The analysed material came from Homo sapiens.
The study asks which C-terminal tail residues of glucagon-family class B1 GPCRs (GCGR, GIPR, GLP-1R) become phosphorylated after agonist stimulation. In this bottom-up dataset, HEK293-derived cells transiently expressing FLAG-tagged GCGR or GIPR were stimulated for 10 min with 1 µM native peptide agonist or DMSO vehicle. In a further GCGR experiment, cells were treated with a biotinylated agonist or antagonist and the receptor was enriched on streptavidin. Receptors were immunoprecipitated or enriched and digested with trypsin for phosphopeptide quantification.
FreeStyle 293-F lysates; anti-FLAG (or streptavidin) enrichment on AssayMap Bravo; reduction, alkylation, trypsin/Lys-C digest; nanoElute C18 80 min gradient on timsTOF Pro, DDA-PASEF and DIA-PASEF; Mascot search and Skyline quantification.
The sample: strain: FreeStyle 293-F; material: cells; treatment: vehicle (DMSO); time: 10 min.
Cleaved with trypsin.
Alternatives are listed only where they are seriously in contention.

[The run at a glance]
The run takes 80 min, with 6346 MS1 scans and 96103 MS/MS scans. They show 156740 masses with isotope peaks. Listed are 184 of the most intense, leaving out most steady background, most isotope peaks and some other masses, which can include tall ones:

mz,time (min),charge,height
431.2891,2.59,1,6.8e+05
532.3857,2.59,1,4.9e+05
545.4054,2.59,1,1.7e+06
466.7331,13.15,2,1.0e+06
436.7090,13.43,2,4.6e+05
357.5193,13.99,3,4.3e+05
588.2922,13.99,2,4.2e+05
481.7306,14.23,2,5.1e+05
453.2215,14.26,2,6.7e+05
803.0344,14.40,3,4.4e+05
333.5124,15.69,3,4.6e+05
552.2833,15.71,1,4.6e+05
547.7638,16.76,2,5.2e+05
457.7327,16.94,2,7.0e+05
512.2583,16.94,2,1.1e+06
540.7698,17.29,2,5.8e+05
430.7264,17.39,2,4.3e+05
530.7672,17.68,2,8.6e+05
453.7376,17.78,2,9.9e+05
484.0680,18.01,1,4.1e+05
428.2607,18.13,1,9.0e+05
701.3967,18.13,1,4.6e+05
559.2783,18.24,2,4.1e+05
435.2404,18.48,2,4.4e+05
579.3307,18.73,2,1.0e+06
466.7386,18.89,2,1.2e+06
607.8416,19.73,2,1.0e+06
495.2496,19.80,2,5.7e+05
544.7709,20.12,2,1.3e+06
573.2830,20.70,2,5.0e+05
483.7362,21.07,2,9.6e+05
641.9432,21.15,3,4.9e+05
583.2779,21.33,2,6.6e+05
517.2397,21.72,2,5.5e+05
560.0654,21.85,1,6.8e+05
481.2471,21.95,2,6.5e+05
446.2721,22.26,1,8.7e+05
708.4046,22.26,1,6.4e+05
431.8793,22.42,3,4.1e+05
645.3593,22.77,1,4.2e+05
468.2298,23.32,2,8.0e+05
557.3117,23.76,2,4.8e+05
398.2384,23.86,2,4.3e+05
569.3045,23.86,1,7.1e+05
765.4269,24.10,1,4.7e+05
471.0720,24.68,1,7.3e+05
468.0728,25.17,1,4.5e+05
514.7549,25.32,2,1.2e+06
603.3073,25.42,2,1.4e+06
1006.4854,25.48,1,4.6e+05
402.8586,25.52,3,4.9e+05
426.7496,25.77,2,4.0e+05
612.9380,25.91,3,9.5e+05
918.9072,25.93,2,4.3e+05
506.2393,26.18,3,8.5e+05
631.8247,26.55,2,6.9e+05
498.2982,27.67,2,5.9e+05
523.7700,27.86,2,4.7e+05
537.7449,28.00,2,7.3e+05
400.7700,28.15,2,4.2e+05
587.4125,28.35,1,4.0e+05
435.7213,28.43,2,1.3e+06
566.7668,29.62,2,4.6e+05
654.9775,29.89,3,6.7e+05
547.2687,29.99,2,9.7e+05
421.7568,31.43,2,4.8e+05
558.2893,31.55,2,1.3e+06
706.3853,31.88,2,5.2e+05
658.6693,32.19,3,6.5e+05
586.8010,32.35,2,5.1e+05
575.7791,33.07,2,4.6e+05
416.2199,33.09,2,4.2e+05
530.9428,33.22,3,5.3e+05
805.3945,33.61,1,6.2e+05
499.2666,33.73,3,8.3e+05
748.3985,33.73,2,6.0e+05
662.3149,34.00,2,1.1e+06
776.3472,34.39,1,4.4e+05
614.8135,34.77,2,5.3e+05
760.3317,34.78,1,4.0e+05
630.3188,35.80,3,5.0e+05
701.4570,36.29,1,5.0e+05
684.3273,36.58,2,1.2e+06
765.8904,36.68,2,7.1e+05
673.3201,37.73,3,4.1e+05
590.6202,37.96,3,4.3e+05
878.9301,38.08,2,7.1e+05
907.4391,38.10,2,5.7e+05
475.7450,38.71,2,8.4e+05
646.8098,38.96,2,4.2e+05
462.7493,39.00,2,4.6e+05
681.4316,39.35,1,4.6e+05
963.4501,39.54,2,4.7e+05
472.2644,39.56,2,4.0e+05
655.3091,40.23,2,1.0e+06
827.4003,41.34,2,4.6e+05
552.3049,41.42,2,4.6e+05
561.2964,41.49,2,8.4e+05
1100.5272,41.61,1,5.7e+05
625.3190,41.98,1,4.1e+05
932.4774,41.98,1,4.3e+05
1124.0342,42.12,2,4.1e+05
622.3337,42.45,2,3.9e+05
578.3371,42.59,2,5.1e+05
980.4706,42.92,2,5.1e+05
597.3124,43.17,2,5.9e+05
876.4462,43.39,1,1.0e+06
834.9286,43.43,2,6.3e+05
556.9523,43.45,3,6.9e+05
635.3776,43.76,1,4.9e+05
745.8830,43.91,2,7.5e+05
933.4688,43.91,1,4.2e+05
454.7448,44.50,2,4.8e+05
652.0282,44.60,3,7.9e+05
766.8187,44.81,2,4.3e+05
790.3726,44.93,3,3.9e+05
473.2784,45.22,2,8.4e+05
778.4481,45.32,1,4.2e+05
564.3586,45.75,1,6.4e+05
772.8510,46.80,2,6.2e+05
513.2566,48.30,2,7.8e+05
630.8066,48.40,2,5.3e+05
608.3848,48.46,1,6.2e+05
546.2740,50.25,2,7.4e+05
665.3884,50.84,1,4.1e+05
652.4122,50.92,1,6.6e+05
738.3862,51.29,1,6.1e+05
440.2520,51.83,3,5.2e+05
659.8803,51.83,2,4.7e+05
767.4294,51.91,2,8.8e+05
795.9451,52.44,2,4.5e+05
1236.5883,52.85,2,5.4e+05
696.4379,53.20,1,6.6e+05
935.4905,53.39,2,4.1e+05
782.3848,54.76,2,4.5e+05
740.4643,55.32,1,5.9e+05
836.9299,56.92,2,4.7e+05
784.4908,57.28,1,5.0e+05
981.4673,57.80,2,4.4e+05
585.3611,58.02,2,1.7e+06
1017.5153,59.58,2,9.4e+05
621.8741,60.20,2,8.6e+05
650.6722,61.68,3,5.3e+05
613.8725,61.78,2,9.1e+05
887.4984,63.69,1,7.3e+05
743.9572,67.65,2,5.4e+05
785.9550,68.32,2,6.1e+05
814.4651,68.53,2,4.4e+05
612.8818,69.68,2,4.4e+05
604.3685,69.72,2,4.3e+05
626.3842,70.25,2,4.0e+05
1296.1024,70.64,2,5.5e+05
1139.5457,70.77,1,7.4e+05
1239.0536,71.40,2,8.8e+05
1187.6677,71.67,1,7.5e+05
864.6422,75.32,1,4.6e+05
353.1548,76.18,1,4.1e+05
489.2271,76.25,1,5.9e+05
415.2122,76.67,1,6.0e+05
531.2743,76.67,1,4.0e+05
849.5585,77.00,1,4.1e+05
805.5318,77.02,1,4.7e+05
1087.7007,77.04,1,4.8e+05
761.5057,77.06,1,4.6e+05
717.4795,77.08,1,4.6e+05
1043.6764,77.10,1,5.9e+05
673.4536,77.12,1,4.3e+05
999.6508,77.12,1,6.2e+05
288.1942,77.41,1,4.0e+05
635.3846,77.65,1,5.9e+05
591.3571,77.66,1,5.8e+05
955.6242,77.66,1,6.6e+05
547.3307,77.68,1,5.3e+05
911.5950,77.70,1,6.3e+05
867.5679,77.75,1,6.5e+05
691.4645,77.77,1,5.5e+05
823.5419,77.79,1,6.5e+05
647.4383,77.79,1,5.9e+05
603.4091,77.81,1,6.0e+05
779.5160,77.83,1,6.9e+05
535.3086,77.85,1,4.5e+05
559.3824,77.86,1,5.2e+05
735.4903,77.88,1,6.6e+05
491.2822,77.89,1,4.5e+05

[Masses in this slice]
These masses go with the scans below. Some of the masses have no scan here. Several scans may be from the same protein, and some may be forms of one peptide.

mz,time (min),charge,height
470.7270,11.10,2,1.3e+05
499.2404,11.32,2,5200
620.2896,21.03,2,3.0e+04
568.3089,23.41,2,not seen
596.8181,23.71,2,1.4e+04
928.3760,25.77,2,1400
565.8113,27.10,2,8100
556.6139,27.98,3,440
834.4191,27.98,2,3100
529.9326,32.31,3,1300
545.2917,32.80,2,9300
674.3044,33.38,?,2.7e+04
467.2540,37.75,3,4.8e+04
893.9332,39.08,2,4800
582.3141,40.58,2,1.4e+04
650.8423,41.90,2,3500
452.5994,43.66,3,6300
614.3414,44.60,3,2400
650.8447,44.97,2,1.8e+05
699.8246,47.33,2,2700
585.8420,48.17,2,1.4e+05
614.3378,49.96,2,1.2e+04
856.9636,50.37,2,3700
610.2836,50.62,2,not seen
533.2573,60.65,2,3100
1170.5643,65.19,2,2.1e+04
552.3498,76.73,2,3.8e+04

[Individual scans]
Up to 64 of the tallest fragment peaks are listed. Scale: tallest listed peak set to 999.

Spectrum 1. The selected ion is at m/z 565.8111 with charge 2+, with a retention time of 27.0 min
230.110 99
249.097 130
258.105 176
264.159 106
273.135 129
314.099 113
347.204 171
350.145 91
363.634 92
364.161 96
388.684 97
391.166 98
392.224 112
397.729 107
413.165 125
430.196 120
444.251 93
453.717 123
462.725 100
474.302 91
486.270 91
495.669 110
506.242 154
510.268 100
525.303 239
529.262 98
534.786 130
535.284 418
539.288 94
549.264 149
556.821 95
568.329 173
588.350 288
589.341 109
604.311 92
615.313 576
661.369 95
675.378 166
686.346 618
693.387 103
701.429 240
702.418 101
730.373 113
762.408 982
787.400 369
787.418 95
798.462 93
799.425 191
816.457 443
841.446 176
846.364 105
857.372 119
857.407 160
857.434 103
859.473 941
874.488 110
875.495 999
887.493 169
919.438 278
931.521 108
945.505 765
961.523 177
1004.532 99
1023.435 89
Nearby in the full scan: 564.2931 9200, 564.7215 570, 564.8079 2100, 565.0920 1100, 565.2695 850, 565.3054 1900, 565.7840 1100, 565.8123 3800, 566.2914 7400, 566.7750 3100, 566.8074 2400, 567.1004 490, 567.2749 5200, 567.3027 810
Peak assignments:
474.302,y4
588.350,y5 +N
701.429,y6 +I
816.457,y7 +D
945.505,y8 +E
430.196,b3 +(cam)-KED
857.434,b7
798.462,y7-H2O
799.425,y7-NH3
413.165,b3-NH3
Rank 1: (cam)-KEDINLSVR
Assignment confidence: leaning, 65%
Close rivals: K(cam)EDINLSVR, doubtful, 20%
Source protein: Pachytene checkpoint protein 2 homolog (TRIP13, Q15645)

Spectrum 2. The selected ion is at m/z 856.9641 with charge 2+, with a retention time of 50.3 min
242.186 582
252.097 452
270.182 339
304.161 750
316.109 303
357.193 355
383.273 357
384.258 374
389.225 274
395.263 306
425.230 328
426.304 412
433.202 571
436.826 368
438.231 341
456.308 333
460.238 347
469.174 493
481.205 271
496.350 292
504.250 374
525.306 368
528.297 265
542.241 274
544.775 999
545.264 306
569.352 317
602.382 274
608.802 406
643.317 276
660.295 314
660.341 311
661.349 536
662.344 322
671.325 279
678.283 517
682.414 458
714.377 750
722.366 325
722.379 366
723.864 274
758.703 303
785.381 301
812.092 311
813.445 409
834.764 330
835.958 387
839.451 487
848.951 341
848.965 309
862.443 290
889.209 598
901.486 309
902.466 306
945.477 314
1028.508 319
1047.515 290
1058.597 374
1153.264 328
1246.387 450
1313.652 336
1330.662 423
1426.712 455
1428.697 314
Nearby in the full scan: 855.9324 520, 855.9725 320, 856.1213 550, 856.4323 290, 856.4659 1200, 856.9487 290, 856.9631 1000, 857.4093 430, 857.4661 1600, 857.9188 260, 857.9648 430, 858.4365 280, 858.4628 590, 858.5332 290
Peak assignments:
304.161,y2 +ER
433.202,y3 +E
504.250,y4 +A
660.341,y5 +R
902.466,y7 +LE
544.775,y9++ +GE
1330.662,y11 +LE
722.379,y12++ +I
270.182,b2 +(cam)-LV
383.273,b3 +I
496.350,b4 +L
682.414,b6 +EG
643.317,y5-NH3
1313.652,y11-NH3
1426.712,y12-NH3
242.186,a2
Rank 1: (cam)-LVILEGELERAEER
Assignment confidence: leaning, 75%
Close rivals: something else, doubtful, 25%
Source protein: Tropomyosin alpha-4 chain (TPM4, P67936), if the peptide is right

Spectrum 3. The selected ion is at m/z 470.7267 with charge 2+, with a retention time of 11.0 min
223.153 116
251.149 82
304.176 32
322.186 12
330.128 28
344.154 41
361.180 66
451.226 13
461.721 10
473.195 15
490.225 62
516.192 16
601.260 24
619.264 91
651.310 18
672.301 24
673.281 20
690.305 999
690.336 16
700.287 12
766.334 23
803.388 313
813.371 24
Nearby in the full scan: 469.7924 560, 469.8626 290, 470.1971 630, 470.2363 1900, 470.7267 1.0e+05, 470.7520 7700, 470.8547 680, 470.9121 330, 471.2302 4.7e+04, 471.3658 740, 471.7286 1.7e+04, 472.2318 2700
Peak assignments:
361.180,y3 +ADR
490.225,y4 +E
619.264,y5 +E
690.305,y6 +A
803.388,y7 +I
251.149,b2 +HI
322.186,b3 +A
451.226,b4 +E
651.310,b6 +EA
766.334,b7 +D
344.154,y3-NH3
473.195,y4-NH3
601.260,y5-H2O
672.301,y6-H2O
673.281,y6-NH3
304.176,b3-H2O
223.153,a2
461.721,parent-H2O++
330.128,internal-AEE
Rank 1: HIAEEADR
Assignment confidence: confident, 99%
Source protein: Tropomyosin alpha-4 chain (TPM4, P67936) (or a close relative)

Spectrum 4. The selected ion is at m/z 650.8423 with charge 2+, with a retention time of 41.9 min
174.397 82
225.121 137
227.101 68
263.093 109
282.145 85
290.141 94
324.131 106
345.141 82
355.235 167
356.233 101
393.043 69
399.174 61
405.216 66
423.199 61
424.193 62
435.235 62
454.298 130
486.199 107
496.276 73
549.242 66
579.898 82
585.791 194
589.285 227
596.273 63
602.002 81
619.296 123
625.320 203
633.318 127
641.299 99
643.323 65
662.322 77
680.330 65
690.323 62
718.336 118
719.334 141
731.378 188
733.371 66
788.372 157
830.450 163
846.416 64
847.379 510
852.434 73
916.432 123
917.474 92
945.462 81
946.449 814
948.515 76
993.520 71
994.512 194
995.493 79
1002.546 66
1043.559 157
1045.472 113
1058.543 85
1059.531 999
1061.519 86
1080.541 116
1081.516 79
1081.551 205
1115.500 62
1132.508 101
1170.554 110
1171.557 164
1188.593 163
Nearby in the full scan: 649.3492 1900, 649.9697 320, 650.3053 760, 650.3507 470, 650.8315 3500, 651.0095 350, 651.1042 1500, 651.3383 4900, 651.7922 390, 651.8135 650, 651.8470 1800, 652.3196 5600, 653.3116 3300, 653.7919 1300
Peak assignments:
290.141,y2 +DR
718.336,y5 +EE(cam)L
847.379,y6 +E
424.193,y6++
946.449,y7 +V
1059.531,y8 +L
355.235,b3 +IQL
454.298,b4 +V
1170.554,y9-NH3
585.791,y9-NH3++
225.121,b2-NH3
993.520,b8-H2O
994.512,b8-NH3
Rank 1: IQLVEEE(cam)LDR
Assignment confidence: tentative, 55%
Close rivals: IQLVEEELD(cam)R, doubtful, 10%; IQLVEE(cam)ELDR, doubtful, 5%; something else, doubtful, 30%
Source protein: Tropomyosin alpha-4 chain (TPM4, P67936) (or a close relative), if the peptide is right

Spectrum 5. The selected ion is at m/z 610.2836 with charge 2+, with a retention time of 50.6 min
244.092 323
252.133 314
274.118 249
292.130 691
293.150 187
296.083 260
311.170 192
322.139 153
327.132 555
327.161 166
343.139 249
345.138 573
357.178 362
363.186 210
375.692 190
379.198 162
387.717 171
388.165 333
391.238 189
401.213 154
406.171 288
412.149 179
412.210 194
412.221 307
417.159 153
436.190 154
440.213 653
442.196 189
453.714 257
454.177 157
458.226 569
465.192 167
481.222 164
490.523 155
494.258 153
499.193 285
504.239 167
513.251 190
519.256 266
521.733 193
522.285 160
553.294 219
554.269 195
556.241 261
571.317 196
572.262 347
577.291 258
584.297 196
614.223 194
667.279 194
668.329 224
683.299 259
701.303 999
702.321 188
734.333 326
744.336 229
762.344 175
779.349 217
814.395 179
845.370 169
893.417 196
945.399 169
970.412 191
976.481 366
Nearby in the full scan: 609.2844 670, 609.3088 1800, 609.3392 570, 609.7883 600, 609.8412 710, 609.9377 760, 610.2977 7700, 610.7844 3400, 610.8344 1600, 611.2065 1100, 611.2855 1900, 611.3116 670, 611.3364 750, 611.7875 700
Peak assignments:
292.130,y2 +C(cam)I
406.171,y3 +N
519.256,y4 +L
762.344,y6 +NE
976.481,y8 +TL
244.092,b2 +DQ
345.138,b3 +T
458.226,b4 +L
572.262,b5 +N
701.303,b6 +E
814.395,b7 +L
274.118,y2-H2O
388.165,y3-H2O
744.336,y6-H2O
327.132,b3-H2O
440.213,b4-H2O
683.299,b6-H2O
357.178,internal-LNE
Rank 1: DQTLNELNC(cam)I
Assignment confidence: confident, 99%
Source protein: Tropomyosin alpha-4 chain (TPM4, P67936)

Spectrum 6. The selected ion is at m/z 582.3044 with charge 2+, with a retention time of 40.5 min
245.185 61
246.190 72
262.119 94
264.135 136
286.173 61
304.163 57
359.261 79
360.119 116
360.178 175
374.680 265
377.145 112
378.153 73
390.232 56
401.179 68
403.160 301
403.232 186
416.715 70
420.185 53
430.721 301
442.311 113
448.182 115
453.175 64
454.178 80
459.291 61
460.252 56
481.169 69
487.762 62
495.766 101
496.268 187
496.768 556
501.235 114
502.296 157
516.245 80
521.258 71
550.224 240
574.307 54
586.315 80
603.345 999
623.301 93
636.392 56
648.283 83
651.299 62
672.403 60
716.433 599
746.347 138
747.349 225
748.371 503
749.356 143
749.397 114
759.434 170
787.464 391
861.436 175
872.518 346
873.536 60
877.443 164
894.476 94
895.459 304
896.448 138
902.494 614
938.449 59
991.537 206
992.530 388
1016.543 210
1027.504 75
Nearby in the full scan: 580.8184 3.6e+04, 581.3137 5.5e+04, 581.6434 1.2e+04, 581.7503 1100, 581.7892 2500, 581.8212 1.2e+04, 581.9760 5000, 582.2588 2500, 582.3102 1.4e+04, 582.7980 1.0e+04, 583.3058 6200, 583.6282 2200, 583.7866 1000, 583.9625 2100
Peak assignments:
304.163,y2 +ER
403.232,y3 +V
502.296,y4 +V
603.345,y5 +T
716.433,y6 +L
787.464,y7 +A
902.494,y8 +D
1016.543,y9 +N
262.119,b2 +FN
377.145,b3 +D
448.182,b4 +A
586.315,y5-NH3
360.119,b3-NH3
420.185,a4
Rank 1: FNDALTVVER
Assignment confidence: confident, 99%
Source protein: Exportin-6 (XPO6, Q96QU8)

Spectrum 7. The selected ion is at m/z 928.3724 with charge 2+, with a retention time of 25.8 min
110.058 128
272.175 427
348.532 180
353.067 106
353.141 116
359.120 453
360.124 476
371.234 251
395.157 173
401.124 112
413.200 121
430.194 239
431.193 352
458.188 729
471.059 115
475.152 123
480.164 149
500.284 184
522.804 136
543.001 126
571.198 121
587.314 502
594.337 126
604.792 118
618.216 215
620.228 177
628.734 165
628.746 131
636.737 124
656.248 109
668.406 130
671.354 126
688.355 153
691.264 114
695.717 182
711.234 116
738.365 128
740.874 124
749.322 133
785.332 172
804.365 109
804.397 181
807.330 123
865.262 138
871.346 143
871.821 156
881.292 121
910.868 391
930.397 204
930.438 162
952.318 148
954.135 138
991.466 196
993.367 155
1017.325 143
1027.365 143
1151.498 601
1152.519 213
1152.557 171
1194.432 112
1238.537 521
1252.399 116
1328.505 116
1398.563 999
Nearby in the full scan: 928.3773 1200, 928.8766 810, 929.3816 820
Peak assignments:
272.175,y2 +PR
371.234,y3 +V
500.284,y4 +E
587.314,y5 +S
688.355,y6 +T
991.466,y9 +STD
1151.498,y10 +C(cam)
1238.537,y11 +S
1398.563,y12 +C(cam)
749.322,y13++ +V
871.346,y15++ +ED
359.120,b3 +NED
458.188,b4 +V
618.216,b5 +C(cam)
952.318,b8 +SC(cam)S
691.264,y12-NH3++
1252.399,b11-NH3
430.194,a4
413.200,internal-SEVP
Rank 1: NEDVC(cam)SC(cam)STDTSEVPR
Assignment confidence: confident, 99%
Source protein: Nuclear pore complex protein Nup153 (NUP153, P49790)

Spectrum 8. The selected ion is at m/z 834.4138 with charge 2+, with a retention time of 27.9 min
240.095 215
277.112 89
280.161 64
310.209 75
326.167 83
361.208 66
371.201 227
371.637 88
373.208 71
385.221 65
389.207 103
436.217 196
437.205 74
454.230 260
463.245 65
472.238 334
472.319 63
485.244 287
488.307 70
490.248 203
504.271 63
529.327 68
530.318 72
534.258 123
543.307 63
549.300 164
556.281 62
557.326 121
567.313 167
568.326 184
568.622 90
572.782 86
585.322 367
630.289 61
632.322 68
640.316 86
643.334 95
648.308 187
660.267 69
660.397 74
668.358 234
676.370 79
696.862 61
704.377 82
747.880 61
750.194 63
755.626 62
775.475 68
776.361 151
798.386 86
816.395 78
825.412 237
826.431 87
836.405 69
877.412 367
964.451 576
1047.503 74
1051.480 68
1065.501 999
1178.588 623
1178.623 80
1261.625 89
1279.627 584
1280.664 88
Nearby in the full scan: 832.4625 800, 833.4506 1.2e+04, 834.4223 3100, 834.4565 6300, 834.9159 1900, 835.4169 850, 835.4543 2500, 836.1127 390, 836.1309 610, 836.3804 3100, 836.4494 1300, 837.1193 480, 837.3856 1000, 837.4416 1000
Peak assignments:
371.201,y3 +SHK
485.244,y4 +N
648.308,y5 +Y
776.361,y6 +Q
877.412,y7 +T
964.451,y8 +S
1065.501,y9 +T
1178.588,y10 +L
1279.627,y11 +T
640.316,y11++
696.862,y12++ +L
389.207,b4
490.248,b5 +T
704.377,b7 +LT
630.289,y5-H2O
1047.503,y9-H2O
1261.625,y11-H2O
472.238,b5-H2O
585.322,b6-H2O
361.208,a4
825.412,parent-H2O++
Rank 1: SSTLTLTSTQYNSHK
Assignment confidence: confident, 99%

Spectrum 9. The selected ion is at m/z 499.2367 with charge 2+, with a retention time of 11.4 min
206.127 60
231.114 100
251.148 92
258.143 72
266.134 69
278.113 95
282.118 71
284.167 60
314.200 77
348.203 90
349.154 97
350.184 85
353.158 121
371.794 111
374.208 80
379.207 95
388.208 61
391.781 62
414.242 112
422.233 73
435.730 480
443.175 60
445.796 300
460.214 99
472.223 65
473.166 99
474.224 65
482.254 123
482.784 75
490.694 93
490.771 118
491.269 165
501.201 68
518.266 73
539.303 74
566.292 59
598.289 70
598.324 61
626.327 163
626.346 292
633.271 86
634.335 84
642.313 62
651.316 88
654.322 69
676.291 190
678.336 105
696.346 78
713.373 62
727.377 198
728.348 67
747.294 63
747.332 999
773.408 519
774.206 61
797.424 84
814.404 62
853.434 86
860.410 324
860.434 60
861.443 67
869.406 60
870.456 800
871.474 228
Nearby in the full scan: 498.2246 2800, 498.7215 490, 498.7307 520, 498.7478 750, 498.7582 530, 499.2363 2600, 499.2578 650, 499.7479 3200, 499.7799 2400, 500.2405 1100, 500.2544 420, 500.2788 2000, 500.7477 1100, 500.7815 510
Peak assignments:
676.291,y5
747.332,y6 +A
860.410,y7 +I
251.148,b2 +HI
651.316,b6
Rank 1: HIAEEAD(cam)R
Assignment confidence: doubtful, 30%
Close rivals: HIAE(cam)EADR, doubtful, 20%; HIAEE(cam)ADR, doubtful, 15%; something else, doubtful, 35%
Source protein: Tropomyosin alpha-4 chain (TPM4, P67936) (or a close relative), if the peptide is right

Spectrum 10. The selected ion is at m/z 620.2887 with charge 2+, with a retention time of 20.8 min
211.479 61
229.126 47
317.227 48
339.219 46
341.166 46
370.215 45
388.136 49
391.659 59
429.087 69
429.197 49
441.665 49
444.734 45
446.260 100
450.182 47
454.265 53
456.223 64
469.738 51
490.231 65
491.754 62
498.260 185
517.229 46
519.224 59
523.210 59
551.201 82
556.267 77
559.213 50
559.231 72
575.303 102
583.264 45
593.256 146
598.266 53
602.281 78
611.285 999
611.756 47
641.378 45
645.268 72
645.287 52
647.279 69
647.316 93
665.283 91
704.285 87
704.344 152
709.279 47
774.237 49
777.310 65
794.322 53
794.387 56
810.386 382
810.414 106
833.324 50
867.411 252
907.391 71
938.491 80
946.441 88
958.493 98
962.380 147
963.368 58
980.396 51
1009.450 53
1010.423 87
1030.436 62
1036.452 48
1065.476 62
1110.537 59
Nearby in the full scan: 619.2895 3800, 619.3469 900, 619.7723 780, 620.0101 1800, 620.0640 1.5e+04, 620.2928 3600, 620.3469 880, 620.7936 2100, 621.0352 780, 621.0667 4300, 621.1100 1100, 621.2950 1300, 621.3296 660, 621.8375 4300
Peak assignments:
446.260,y3 +E(cam)IK
575.303,y4 +E
704.344,y5 +E
867.411,y6 +Y
498.260,y7++ +K
1110.537,y8 +D
665.283,b5
794.322,b6 +E
980.396,b7 +E(cam)
647.279,b5-H2O
962.380,b7-H2O
963.368,b7-NH3
611.285,parent-H2O++
429.197,internal-EE(cam)I
Rank 1: EDKYEEE(cam)IK
Assignment confidence: leaning, 70%
Close rivals: something else, doubtful, 30%
Source protein: Tropomyosin alpha-4 chain (TPM4, P67936) (or a close relative), if the peptide is right

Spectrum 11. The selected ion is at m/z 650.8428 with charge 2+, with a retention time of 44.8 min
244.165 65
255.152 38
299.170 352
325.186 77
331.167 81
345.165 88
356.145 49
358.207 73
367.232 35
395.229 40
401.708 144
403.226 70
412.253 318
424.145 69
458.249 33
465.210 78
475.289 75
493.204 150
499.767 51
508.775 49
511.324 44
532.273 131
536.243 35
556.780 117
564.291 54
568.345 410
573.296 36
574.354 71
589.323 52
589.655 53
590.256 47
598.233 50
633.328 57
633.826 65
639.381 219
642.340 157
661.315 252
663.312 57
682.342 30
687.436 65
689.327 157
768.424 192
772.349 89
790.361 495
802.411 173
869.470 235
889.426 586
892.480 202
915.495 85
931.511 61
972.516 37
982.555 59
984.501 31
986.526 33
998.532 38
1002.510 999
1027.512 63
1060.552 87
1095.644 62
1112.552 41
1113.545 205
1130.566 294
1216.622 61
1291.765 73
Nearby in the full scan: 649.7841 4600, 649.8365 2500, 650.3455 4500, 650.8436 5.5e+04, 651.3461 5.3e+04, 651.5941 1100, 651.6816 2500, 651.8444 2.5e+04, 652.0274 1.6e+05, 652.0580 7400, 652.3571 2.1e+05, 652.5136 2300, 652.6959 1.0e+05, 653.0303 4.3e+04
Peak assignments:
403.226,y3 +LDR
532.273,y4 +E
661.315,y5 +E
790.361,y6 +E
889.426,y7 +V
1002.510,y8 +L
1130.566,y9 +Q
299.170,b2 +(cam)-IQ
412.253,b3 +L
511.324,b4 +V
772.349,y6-H2O
984.501,y8-H2O
1112.552,y9-H2O
1113.545,y9-NH3
556.780,y9-H2O++
395.229,b3-NH3
Rank 1: (cam)-IQLVEEELDR
Assignment confidence: leaning, 80%
Close rivals: something else, doubtful, 20%
Source protein: Tropomyosin alpha-4 chain (TPM4, P67936) (or a close relative), if the peptide is right

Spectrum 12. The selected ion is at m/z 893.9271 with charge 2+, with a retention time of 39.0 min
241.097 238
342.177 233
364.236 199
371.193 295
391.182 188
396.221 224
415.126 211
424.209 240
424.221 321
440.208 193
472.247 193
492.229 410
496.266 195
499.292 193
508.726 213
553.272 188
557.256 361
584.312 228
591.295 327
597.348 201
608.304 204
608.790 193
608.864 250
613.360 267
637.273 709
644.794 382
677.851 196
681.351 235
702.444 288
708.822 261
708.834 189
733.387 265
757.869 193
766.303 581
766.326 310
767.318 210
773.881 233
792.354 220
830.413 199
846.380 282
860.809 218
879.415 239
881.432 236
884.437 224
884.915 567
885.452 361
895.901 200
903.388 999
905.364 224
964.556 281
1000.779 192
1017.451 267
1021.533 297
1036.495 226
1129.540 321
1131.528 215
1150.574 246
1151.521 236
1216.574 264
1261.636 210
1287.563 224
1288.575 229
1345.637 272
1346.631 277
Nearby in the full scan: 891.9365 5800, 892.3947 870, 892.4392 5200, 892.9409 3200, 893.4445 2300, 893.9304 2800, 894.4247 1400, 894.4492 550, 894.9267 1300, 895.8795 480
Peak assignments:
637.273,y6
1129.540,y10
1216.574,y11 +S
608.790,y11++
708.834,y13++ +AE
371.193,b3 +EQL
1021.533,b9
1150.574,b10 +E
424.221,b4-H2O
884.915,parent-H2O++
364.236,internal-ILH
Rank 1: EQLAESILHEGSTGC(cam)R
Assignment confidence: confident, 99%
Source protein: Exportin-6 (XPO6, Q96QU8)

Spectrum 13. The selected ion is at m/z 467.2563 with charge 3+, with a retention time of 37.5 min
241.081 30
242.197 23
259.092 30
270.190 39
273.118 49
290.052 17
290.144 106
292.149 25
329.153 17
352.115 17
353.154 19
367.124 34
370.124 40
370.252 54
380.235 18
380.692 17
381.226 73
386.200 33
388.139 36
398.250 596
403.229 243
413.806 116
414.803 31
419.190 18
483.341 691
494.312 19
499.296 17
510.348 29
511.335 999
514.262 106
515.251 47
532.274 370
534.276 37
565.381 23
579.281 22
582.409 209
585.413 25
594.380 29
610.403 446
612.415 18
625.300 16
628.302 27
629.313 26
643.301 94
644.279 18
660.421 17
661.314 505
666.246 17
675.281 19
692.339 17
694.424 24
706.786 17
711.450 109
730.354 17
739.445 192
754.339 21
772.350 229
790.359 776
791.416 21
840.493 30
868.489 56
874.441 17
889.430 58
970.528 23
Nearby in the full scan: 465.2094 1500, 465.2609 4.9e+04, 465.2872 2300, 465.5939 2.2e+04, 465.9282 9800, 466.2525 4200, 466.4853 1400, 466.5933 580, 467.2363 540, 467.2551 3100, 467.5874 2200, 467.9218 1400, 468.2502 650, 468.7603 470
Peak assignments:
290.144,y2 +DR
403.229,y3 +L
532.274,y4 +E
661.314,y5 +E
790.359,y6 +E
889.430,y7 +V
270.190,b2 +RI
398.250,b3 +Q
511.335,b4 +L
610.403,b5 +V
739.445,b6 +E
868.489,b7 +E
273.118,y2-NH3
386.200,y3-NH3
514.262,y4-H2O
515.251,y4-NH3
643.301,y5-H2O
772.350,y6-H2O
381.226,b3-NH3
494.312,b4-NH3
242.197,a2
370.252,a3
483.341,a4
582.409,a5
711.450,a6
840.493,a7
241.081,internal-EE-H2O
259.092,internal-EE
Rank 1: RIQLVEEELDR
Assignment confidence: confident, 99%
Source protein: Tropomyosin alpha-4 chain (TPM4, P67936) (or a close relative)

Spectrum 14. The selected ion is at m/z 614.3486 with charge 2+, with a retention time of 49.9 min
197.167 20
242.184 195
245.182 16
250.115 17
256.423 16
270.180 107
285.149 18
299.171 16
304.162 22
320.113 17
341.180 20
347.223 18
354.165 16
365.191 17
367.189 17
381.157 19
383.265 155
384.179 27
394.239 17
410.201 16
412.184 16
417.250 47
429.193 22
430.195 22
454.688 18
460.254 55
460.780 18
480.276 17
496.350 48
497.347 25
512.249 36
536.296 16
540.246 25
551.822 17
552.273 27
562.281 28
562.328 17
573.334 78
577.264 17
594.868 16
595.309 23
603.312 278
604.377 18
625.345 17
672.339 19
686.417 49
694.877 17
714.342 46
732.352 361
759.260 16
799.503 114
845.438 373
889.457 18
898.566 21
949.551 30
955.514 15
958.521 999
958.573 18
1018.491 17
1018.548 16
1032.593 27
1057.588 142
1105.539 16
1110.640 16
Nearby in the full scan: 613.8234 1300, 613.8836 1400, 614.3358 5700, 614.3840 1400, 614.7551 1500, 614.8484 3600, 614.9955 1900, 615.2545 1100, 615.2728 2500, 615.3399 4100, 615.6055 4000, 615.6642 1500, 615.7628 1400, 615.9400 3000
Peak assignments:
304.162,y2 +ER
417.250,y3 +L
603.312,y5 +GE
732.352,y6 +E
845.438,y7 +L
958.521,y8 +I
1057.588,y9 +V
270.180,b2 +(cam)-LV
383.265,b3 +I
496.350,b4 +L
714.342,y6-H2O
242.184,a2
Rank 1: (cam)-LVILEGELER
Assignment confidence: fairly confident, 85%
Close rivals: something else, doubtful, 15%
Source protein: Tropomyosin alpha-4 chain (TPM4, P67936) (or a close relative)

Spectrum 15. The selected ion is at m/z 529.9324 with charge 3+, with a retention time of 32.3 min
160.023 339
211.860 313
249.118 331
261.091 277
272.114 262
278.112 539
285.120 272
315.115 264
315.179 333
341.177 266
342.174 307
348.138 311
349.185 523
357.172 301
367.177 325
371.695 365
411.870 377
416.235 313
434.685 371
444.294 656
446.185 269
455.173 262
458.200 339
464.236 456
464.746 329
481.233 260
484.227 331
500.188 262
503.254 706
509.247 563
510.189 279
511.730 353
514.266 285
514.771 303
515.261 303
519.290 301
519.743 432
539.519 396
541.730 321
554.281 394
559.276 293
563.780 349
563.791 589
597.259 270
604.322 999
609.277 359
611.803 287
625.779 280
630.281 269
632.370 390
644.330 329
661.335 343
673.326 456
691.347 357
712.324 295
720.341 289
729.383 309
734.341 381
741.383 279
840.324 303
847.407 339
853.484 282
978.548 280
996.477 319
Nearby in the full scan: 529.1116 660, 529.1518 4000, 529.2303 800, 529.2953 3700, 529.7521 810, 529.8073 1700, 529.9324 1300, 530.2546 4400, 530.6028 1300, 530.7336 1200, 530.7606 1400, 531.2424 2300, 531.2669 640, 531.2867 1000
Peak assignments: nothing assigned
Rank 1: no reliable match

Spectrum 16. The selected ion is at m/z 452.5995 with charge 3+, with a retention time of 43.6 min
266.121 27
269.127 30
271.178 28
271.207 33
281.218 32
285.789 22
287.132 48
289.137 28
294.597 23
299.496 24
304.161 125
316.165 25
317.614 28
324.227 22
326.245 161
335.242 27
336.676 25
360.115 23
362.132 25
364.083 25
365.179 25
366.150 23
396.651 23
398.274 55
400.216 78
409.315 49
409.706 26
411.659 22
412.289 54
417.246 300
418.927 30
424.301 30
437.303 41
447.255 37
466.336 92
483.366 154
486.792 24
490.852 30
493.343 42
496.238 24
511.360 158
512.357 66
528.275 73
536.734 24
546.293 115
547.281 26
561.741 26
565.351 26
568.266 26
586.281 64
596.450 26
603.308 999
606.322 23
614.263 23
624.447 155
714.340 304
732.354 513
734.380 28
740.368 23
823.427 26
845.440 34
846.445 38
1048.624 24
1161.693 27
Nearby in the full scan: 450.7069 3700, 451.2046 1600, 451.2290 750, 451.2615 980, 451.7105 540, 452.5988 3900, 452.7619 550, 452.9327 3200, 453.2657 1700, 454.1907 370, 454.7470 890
Against scan 14, this peptide measures about 128.09 Da heavier. The peaks in common include that scan's y2, y3, y5, y6 and y7. Shifted by that mass: that scan's b2 to 398.274 (b3 here), b3 to 511.360 (b4 here), b4 to 624.447 (b5 here).
Peak assignments:
304.161,y2 +ER
417.246,y3 +L
546.293,y4 +E
603.308,y5 +G
732.354,y6 +E
845.440,y7 +L
398.274,b3 +(cam)-KLV
511.360,b4 +I
624.447,b5 +L
287.132,y2-NH3
400.216,y3-NH3
528.275,y4-H2O
586.281,y5-NH3
714.340,y6-H2O
493.343,b4-H2O
483.366,a4
596.450,a5
326.245,internal-LVI
Rank 1: (cam)-KLVILEGELER
Assignment confidence: leaning, 70%
Close rivals: something else, doubtful, 30%
Source protein: Tropomyosin alpha-4 chain (TPM4, P67936) (or a close relative), if the peptide is right

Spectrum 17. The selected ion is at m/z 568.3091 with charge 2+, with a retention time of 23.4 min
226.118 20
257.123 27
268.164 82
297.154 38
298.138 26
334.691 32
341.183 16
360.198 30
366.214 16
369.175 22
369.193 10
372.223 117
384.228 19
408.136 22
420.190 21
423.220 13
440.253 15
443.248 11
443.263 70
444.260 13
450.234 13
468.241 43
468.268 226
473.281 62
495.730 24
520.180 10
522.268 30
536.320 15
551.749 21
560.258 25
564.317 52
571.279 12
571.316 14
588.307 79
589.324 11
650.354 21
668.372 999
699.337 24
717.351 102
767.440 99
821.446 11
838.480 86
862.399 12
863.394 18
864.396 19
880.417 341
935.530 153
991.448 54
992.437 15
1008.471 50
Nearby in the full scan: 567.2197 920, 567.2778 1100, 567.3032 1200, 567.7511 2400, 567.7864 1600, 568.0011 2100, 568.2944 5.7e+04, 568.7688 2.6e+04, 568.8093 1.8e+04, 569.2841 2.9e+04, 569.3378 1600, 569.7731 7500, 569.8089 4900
Peak assignments:
372.223,y3 +PQK
443.263,y4 +A
571.316,y5 +Q
668.372,y6 +P
334.691,y6++
767.440,y7 +V
384.228,y7++
838.480,y8 +A
935.530,y9 +P
468.268,y9++
298.138,b3 +AEP
369.175,b4 +A
468.241,b5 +V
821.446,y8-NH3
450.234,b5-H2O
341.183,a4
440.253,a5
226.118,internal-PQ
268.164,internal-PAV
297.154,internal-PQA
522.268,internal-PQAPQ
564.317,internal-PAVPQA
Rank 1: AEPAVPQAPQK
Assignment confidence: confident, 99%
Source protein: Myosin light chain 6B (MYL6B, P14649)

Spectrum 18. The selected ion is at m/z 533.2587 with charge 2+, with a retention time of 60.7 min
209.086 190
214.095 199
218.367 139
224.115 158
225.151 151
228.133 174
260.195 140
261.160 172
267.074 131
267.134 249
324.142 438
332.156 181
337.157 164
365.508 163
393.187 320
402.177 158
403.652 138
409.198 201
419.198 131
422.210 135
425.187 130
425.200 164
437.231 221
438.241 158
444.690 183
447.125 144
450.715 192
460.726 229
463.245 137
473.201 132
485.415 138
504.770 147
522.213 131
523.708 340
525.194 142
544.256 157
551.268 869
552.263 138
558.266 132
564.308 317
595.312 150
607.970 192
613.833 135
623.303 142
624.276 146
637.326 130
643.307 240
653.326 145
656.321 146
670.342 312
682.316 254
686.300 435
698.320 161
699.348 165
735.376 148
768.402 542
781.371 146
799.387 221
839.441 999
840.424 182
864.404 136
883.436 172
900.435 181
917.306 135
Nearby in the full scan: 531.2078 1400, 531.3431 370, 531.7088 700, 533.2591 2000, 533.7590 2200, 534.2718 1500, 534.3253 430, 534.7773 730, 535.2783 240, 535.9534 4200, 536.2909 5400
Peak assignments:
267.134,y2 +TF
324.142,b2 +WH
437.231,b3 +I
551.268,b4 +N
799.387,b6 +FT
900.435,b7 +T
450.715,b7++
781.371,b6-H2O
Rank 1: WHINFTTF
Assignment confidence: fairly confident, 95%
Source protein: Stearoyl-CoA desaturase (SCD, O00767)

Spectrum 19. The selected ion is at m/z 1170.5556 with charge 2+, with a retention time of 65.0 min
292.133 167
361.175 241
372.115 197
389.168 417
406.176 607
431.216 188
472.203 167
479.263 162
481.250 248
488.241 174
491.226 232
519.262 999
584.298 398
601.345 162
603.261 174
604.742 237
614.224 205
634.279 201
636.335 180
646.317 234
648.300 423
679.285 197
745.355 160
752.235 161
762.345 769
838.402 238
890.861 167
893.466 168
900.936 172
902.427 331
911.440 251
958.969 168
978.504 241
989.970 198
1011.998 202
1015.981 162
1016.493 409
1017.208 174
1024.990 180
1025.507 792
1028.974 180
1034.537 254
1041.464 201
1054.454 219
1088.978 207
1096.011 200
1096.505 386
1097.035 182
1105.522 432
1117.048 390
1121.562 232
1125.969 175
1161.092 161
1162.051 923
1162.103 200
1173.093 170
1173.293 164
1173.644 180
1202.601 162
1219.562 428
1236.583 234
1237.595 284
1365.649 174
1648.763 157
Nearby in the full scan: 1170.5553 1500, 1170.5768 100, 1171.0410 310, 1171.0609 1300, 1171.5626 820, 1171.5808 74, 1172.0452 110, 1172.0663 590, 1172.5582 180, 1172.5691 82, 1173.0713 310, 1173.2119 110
Compared with scan 5, the neutral mass is about 1120.54 Da heavier. Shared peaks include that scan's y2, y3, y4 and y6.
Peak assignments:
292.133,y2 +C(cam)I
406.176,y3 +N
519.262,y4 +L
648.300,y5 +E
762.345,y6 +N
1219.562,y10
472.203,b4
1121.562,b10
1236.583,b11 +D
911.440,b16++
1024.990,b18++ +LN
1097.035,y19-H2O++
838.402,b15-NH3++
902.427,b16-H2O++
958.969,b17-H2O++
1015.981,b18-H2O++
1016.493,b18-NH3++
1096.011,b19-H2O++
1096.505,b19-NH3++
1162.051,parent-NH3++
1237.595,b11 iso1
Rank 1: EENVGLHQTLDQTLNELNC(cam)I
Assignment confidence: fairly confident, 90%
Source protein: Tropomyosin alpha-4 chain (TPM4, P67936)

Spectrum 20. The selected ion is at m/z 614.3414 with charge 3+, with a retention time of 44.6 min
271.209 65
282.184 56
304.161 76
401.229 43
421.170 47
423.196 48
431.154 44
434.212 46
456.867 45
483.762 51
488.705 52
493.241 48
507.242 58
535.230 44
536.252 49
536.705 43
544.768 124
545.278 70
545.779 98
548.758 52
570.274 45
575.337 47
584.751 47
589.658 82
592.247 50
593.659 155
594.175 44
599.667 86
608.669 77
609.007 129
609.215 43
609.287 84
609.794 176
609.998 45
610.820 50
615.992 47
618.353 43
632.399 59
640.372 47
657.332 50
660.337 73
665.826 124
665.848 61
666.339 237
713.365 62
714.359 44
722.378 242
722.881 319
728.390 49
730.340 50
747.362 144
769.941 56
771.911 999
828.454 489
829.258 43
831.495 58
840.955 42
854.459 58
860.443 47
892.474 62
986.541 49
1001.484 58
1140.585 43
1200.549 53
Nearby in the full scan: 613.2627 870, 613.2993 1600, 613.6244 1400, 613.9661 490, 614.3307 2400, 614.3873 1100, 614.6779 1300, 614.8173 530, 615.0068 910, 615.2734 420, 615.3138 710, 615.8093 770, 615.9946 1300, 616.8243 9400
Peak assignments:
304.161,y2 +ER
660.337,y5 +RAE
544.768,y9++
609.287,y10++ +E
665.826,y11++ +L
722.378,y12++ +I
771.911,y13++ +V
828.454,y14++ +L
536.252,y9-NH3++
1200.549,y10-NH3
657.332,y11-NH3++
713.365,y12-H2O++
282.184,b2-NH3
271.209,a2
608.669,parent-NH3+++
609.007,parent-NH3+++ iso1
722.881,y12++ iso1
Rank 1: (cam)-KLVILEGELERAEER
Assignment confidence: leaning, 70%
Close rivals: K(cam)LVILEGELERAEER, doubtful, 15%
Source protein: Tropomyosin alpha-4 chain (TPM4, P67936)

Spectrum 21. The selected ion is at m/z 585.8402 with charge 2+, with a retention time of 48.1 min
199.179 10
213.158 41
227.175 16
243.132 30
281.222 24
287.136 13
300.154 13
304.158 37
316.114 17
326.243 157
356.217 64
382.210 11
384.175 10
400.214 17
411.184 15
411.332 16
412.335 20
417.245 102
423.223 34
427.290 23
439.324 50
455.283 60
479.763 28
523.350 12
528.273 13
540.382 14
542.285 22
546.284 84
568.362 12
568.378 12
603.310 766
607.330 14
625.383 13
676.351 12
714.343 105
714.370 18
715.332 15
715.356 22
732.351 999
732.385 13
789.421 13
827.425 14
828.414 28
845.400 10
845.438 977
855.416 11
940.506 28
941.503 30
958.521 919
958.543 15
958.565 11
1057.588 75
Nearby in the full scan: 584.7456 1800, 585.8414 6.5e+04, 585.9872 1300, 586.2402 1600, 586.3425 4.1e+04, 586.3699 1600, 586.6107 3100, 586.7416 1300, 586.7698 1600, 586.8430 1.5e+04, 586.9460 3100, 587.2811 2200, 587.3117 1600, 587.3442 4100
Against scan 14, the neutral mass is about 57.02 Da lighter. Recurring here: that scan's y2, y3, y5, y6, y7, y8 and y9. Moved by the same mass: that scan's b2 to 213.158, b3 to 326.243, b4 to 439.324.
Peak assignments:
304.158,y2 +ER
417.245,y3 +L
546.284,y4 +E
603.310,y5 +G
732.351,y6 +E
845.438,y7 +L
423.223,y7++
958.521,y8 +I
479.763,y8++
1057.588,y9 +V
213.158,b2 +LV
326.243,b3 +I
439.324,b4 +L
568.378,b5 +E
625.383,b6 +G
287.136,y2-NH3
400.214,y3-NH3
528.273,y4-H2O
714.343,y6-H2O
715.332,y6-NH3
827.425,y7-H2O
828.414,y7-NH3
940.506,y8-H2O
941.503,y8-NH3
411.332,a4
199.179,internal-IL-CO
227.175,internal-IL
243.132,internal-LE
300.154,internal-LEG
316.114,internal-EGE
356.217,internal-ILE
455.283,internal-VILE
Rank 1: LVILEGELER
Assignment confidence: confident, 99%
Source protein: Tropomyosin alpha-4 chain (TPM4, P67936) (or a close relative)

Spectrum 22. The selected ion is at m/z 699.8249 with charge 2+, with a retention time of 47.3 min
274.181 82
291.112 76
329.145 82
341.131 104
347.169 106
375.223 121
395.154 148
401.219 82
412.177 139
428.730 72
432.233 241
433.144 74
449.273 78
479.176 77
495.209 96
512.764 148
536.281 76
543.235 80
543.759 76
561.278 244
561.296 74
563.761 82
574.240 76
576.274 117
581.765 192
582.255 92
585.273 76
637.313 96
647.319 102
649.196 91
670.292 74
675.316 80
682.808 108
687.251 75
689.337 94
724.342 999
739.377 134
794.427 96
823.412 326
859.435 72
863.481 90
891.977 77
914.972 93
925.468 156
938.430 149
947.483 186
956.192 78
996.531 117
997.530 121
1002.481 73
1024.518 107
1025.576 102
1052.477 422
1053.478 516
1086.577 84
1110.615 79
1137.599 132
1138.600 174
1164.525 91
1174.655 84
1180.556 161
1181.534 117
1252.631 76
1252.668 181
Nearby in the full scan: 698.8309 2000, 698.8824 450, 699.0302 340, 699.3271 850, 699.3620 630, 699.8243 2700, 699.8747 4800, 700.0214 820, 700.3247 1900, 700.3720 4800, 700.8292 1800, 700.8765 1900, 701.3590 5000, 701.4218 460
Peak assignments:
432.233,y3 +WAR
561.278,y4 +E
724.342,y5 +Y
823.412,y6 +V
938.430,y7 +D
1052.477,y8 +N
1180.556,y9 +Q
347.169,b3 +AFQ
675.316,b6 +NDV
581.765,y9-H2O++
582.255,y9-NH3++
647.319,a6
329.145,internal-NDV
1053.478,y8 iso1
Rank 1: AFQNDVYEWAR
Assignment confidence: confident, 99%
Source protein: Stearoyl-CoA desaturase (SCD, O00767)

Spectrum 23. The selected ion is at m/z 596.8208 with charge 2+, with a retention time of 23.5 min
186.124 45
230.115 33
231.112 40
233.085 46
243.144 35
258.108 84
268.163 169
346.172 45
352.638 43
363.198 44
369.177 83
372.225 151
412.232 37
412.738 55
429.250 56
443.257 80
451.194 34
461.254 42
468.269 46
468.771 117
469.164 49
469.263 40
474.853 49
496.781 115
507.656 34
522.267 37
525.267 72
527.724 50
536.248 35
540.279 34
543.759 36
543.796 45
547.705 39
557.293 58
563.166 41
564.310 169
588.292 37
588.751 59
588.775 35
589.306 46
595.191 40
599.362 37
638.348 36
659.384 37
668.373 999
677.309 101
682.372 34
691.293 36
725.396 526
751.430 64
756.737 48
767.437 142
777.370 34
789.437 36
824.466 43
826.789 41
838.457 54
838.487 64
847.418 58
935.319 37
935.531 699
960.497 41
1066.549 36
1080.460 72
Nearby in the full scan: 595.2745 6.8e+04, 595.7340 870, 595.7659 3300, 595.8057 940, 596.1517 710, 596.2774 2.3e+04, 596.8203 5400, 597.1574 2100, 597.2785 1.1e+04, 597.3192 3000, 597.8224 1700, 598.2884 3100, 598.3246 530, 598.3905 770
Relative to scan 17, the neutral mass is about 57.02 Da heavier. The peaks in common include that scan's y3, y4, y6, y7, y8, y9 and y9++. Shifted by that mass: scan 17's b5 to 525.267.
Peak assignments:
372.225,y3 +PQK
443.257,y4 +A
668.373,y6 +PQ
767.437,y7 +V
838.487,y8 +A
935.531,y9 +P
468.269,y9++
258.108,b2 +(cam)-AE
525.267,b5 +PAV
230.115,a2
522.267,internal-PQAPQ
564.310,internal-PAVPQA
Rank 1: (cam)-AEPAVPQAPQK
Assignment confidence: tentative, 60%
Close rivals: AE(cam)PAVPQAPQK, doubtful, 10%; something else, doubtful, 30%
Source protein: Myosin light chain 6B (MYL6B, P14649), if the peptide is right

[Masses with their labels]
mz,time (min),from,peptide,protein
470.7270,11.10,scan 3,HIAEEADR,TPM4 (or a close relative)
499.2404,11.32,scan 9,HIAEEAD(cam)R (only a guess),"TPM4 (or a close relative), if the peptide is right"
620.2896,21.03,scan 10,EDKYEEE(cam)IK (uncertain),"TPM4 (or a close relative), if the peptide is right"
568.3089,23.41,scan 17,AEPAVPQAPQK,MYL6B
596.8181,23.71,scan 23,(cam)-AEPAVPQAPQK (uncertain),"MYL6B, if the peptide is right"
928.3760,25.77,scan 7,NEDVC(cam)SC(cam)STDTSEVPR,NUP153
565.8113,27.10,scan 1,(cam)-KEDINLSVR (site uncertain),TRIP13
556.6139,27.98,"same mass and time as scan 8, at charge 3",SSTLTLTSTQYNSHK,-
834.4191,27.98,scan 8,SSTLTLTSTQYNSHK,-
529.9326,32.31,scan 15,not assigned,-
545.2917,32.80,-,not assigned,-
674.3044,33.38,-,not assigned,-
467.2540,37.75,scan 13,RIQLVEEELDR,TPM4 (or a close relative)
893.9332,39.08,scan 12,EQLAESILHEGSTGC(cam)R,XPO6
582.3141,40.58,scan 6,FNDALTVVER,XPO6
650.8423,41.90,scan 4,IQLVEEE(cam)LDR (uncertain),"TPM4 (or a close relative), if the peptide is right"
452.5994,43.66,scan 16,(cam)-KLVILEGELER (uncertain),"TPM4 (or a close relative), if the peptide is right"
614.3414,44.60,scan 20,(cam)-KLVILEGELERAEER (site uncertain),TPM4
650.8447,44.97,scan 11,(cam)-IQLVEEELDR (uncertain),"TPM4 (or a close relative), if the peptide is right"
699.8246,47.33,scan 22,AFQNDVYEWAR,SCD
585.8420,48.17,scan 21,LVILEGELER,TPM4 (or a close relative)
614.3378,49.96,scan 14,(cam)-LVILEGELER,TPM4 (or a close relative)
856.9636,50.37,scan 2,(cam)-LVILEGELERAEER (uncertain),"TPM4, if the peptide is right"
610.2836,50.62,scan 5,DQTLNELNC(cam)I,TPM4
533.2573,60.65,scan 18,WHINFTTF,SCD
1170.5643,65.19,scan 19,EENVGLHQTLDQTLNELNC(cam)I,TPM4
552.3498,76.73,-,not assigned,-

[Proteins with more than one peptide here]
- Scans 3, 5, 13, 14, 19, 20 and 21: 6 peptides of Tropomyosin alpha-4 chain (TPM4, P67936). These scans cover residues 55-65, 117-124, 132-146 and 229-248 of its 248 residues. 3 of the peptides could also come from a close relative. Scans 2, 4, 9, 10, 11 and 16 may belong here too.
- Scans 6 and 12: 2 peptides of Exportin-6 (XPO6, Q96QU8). These scans cover residues 580-589 and 872-887 of its 1125 residues.
- Scans 18 and 22: 2 peptides of Stearoyl-CoA desaturase (SCD, O00767). These scans cover residues 145-155 and 315-322 of its 359 residues.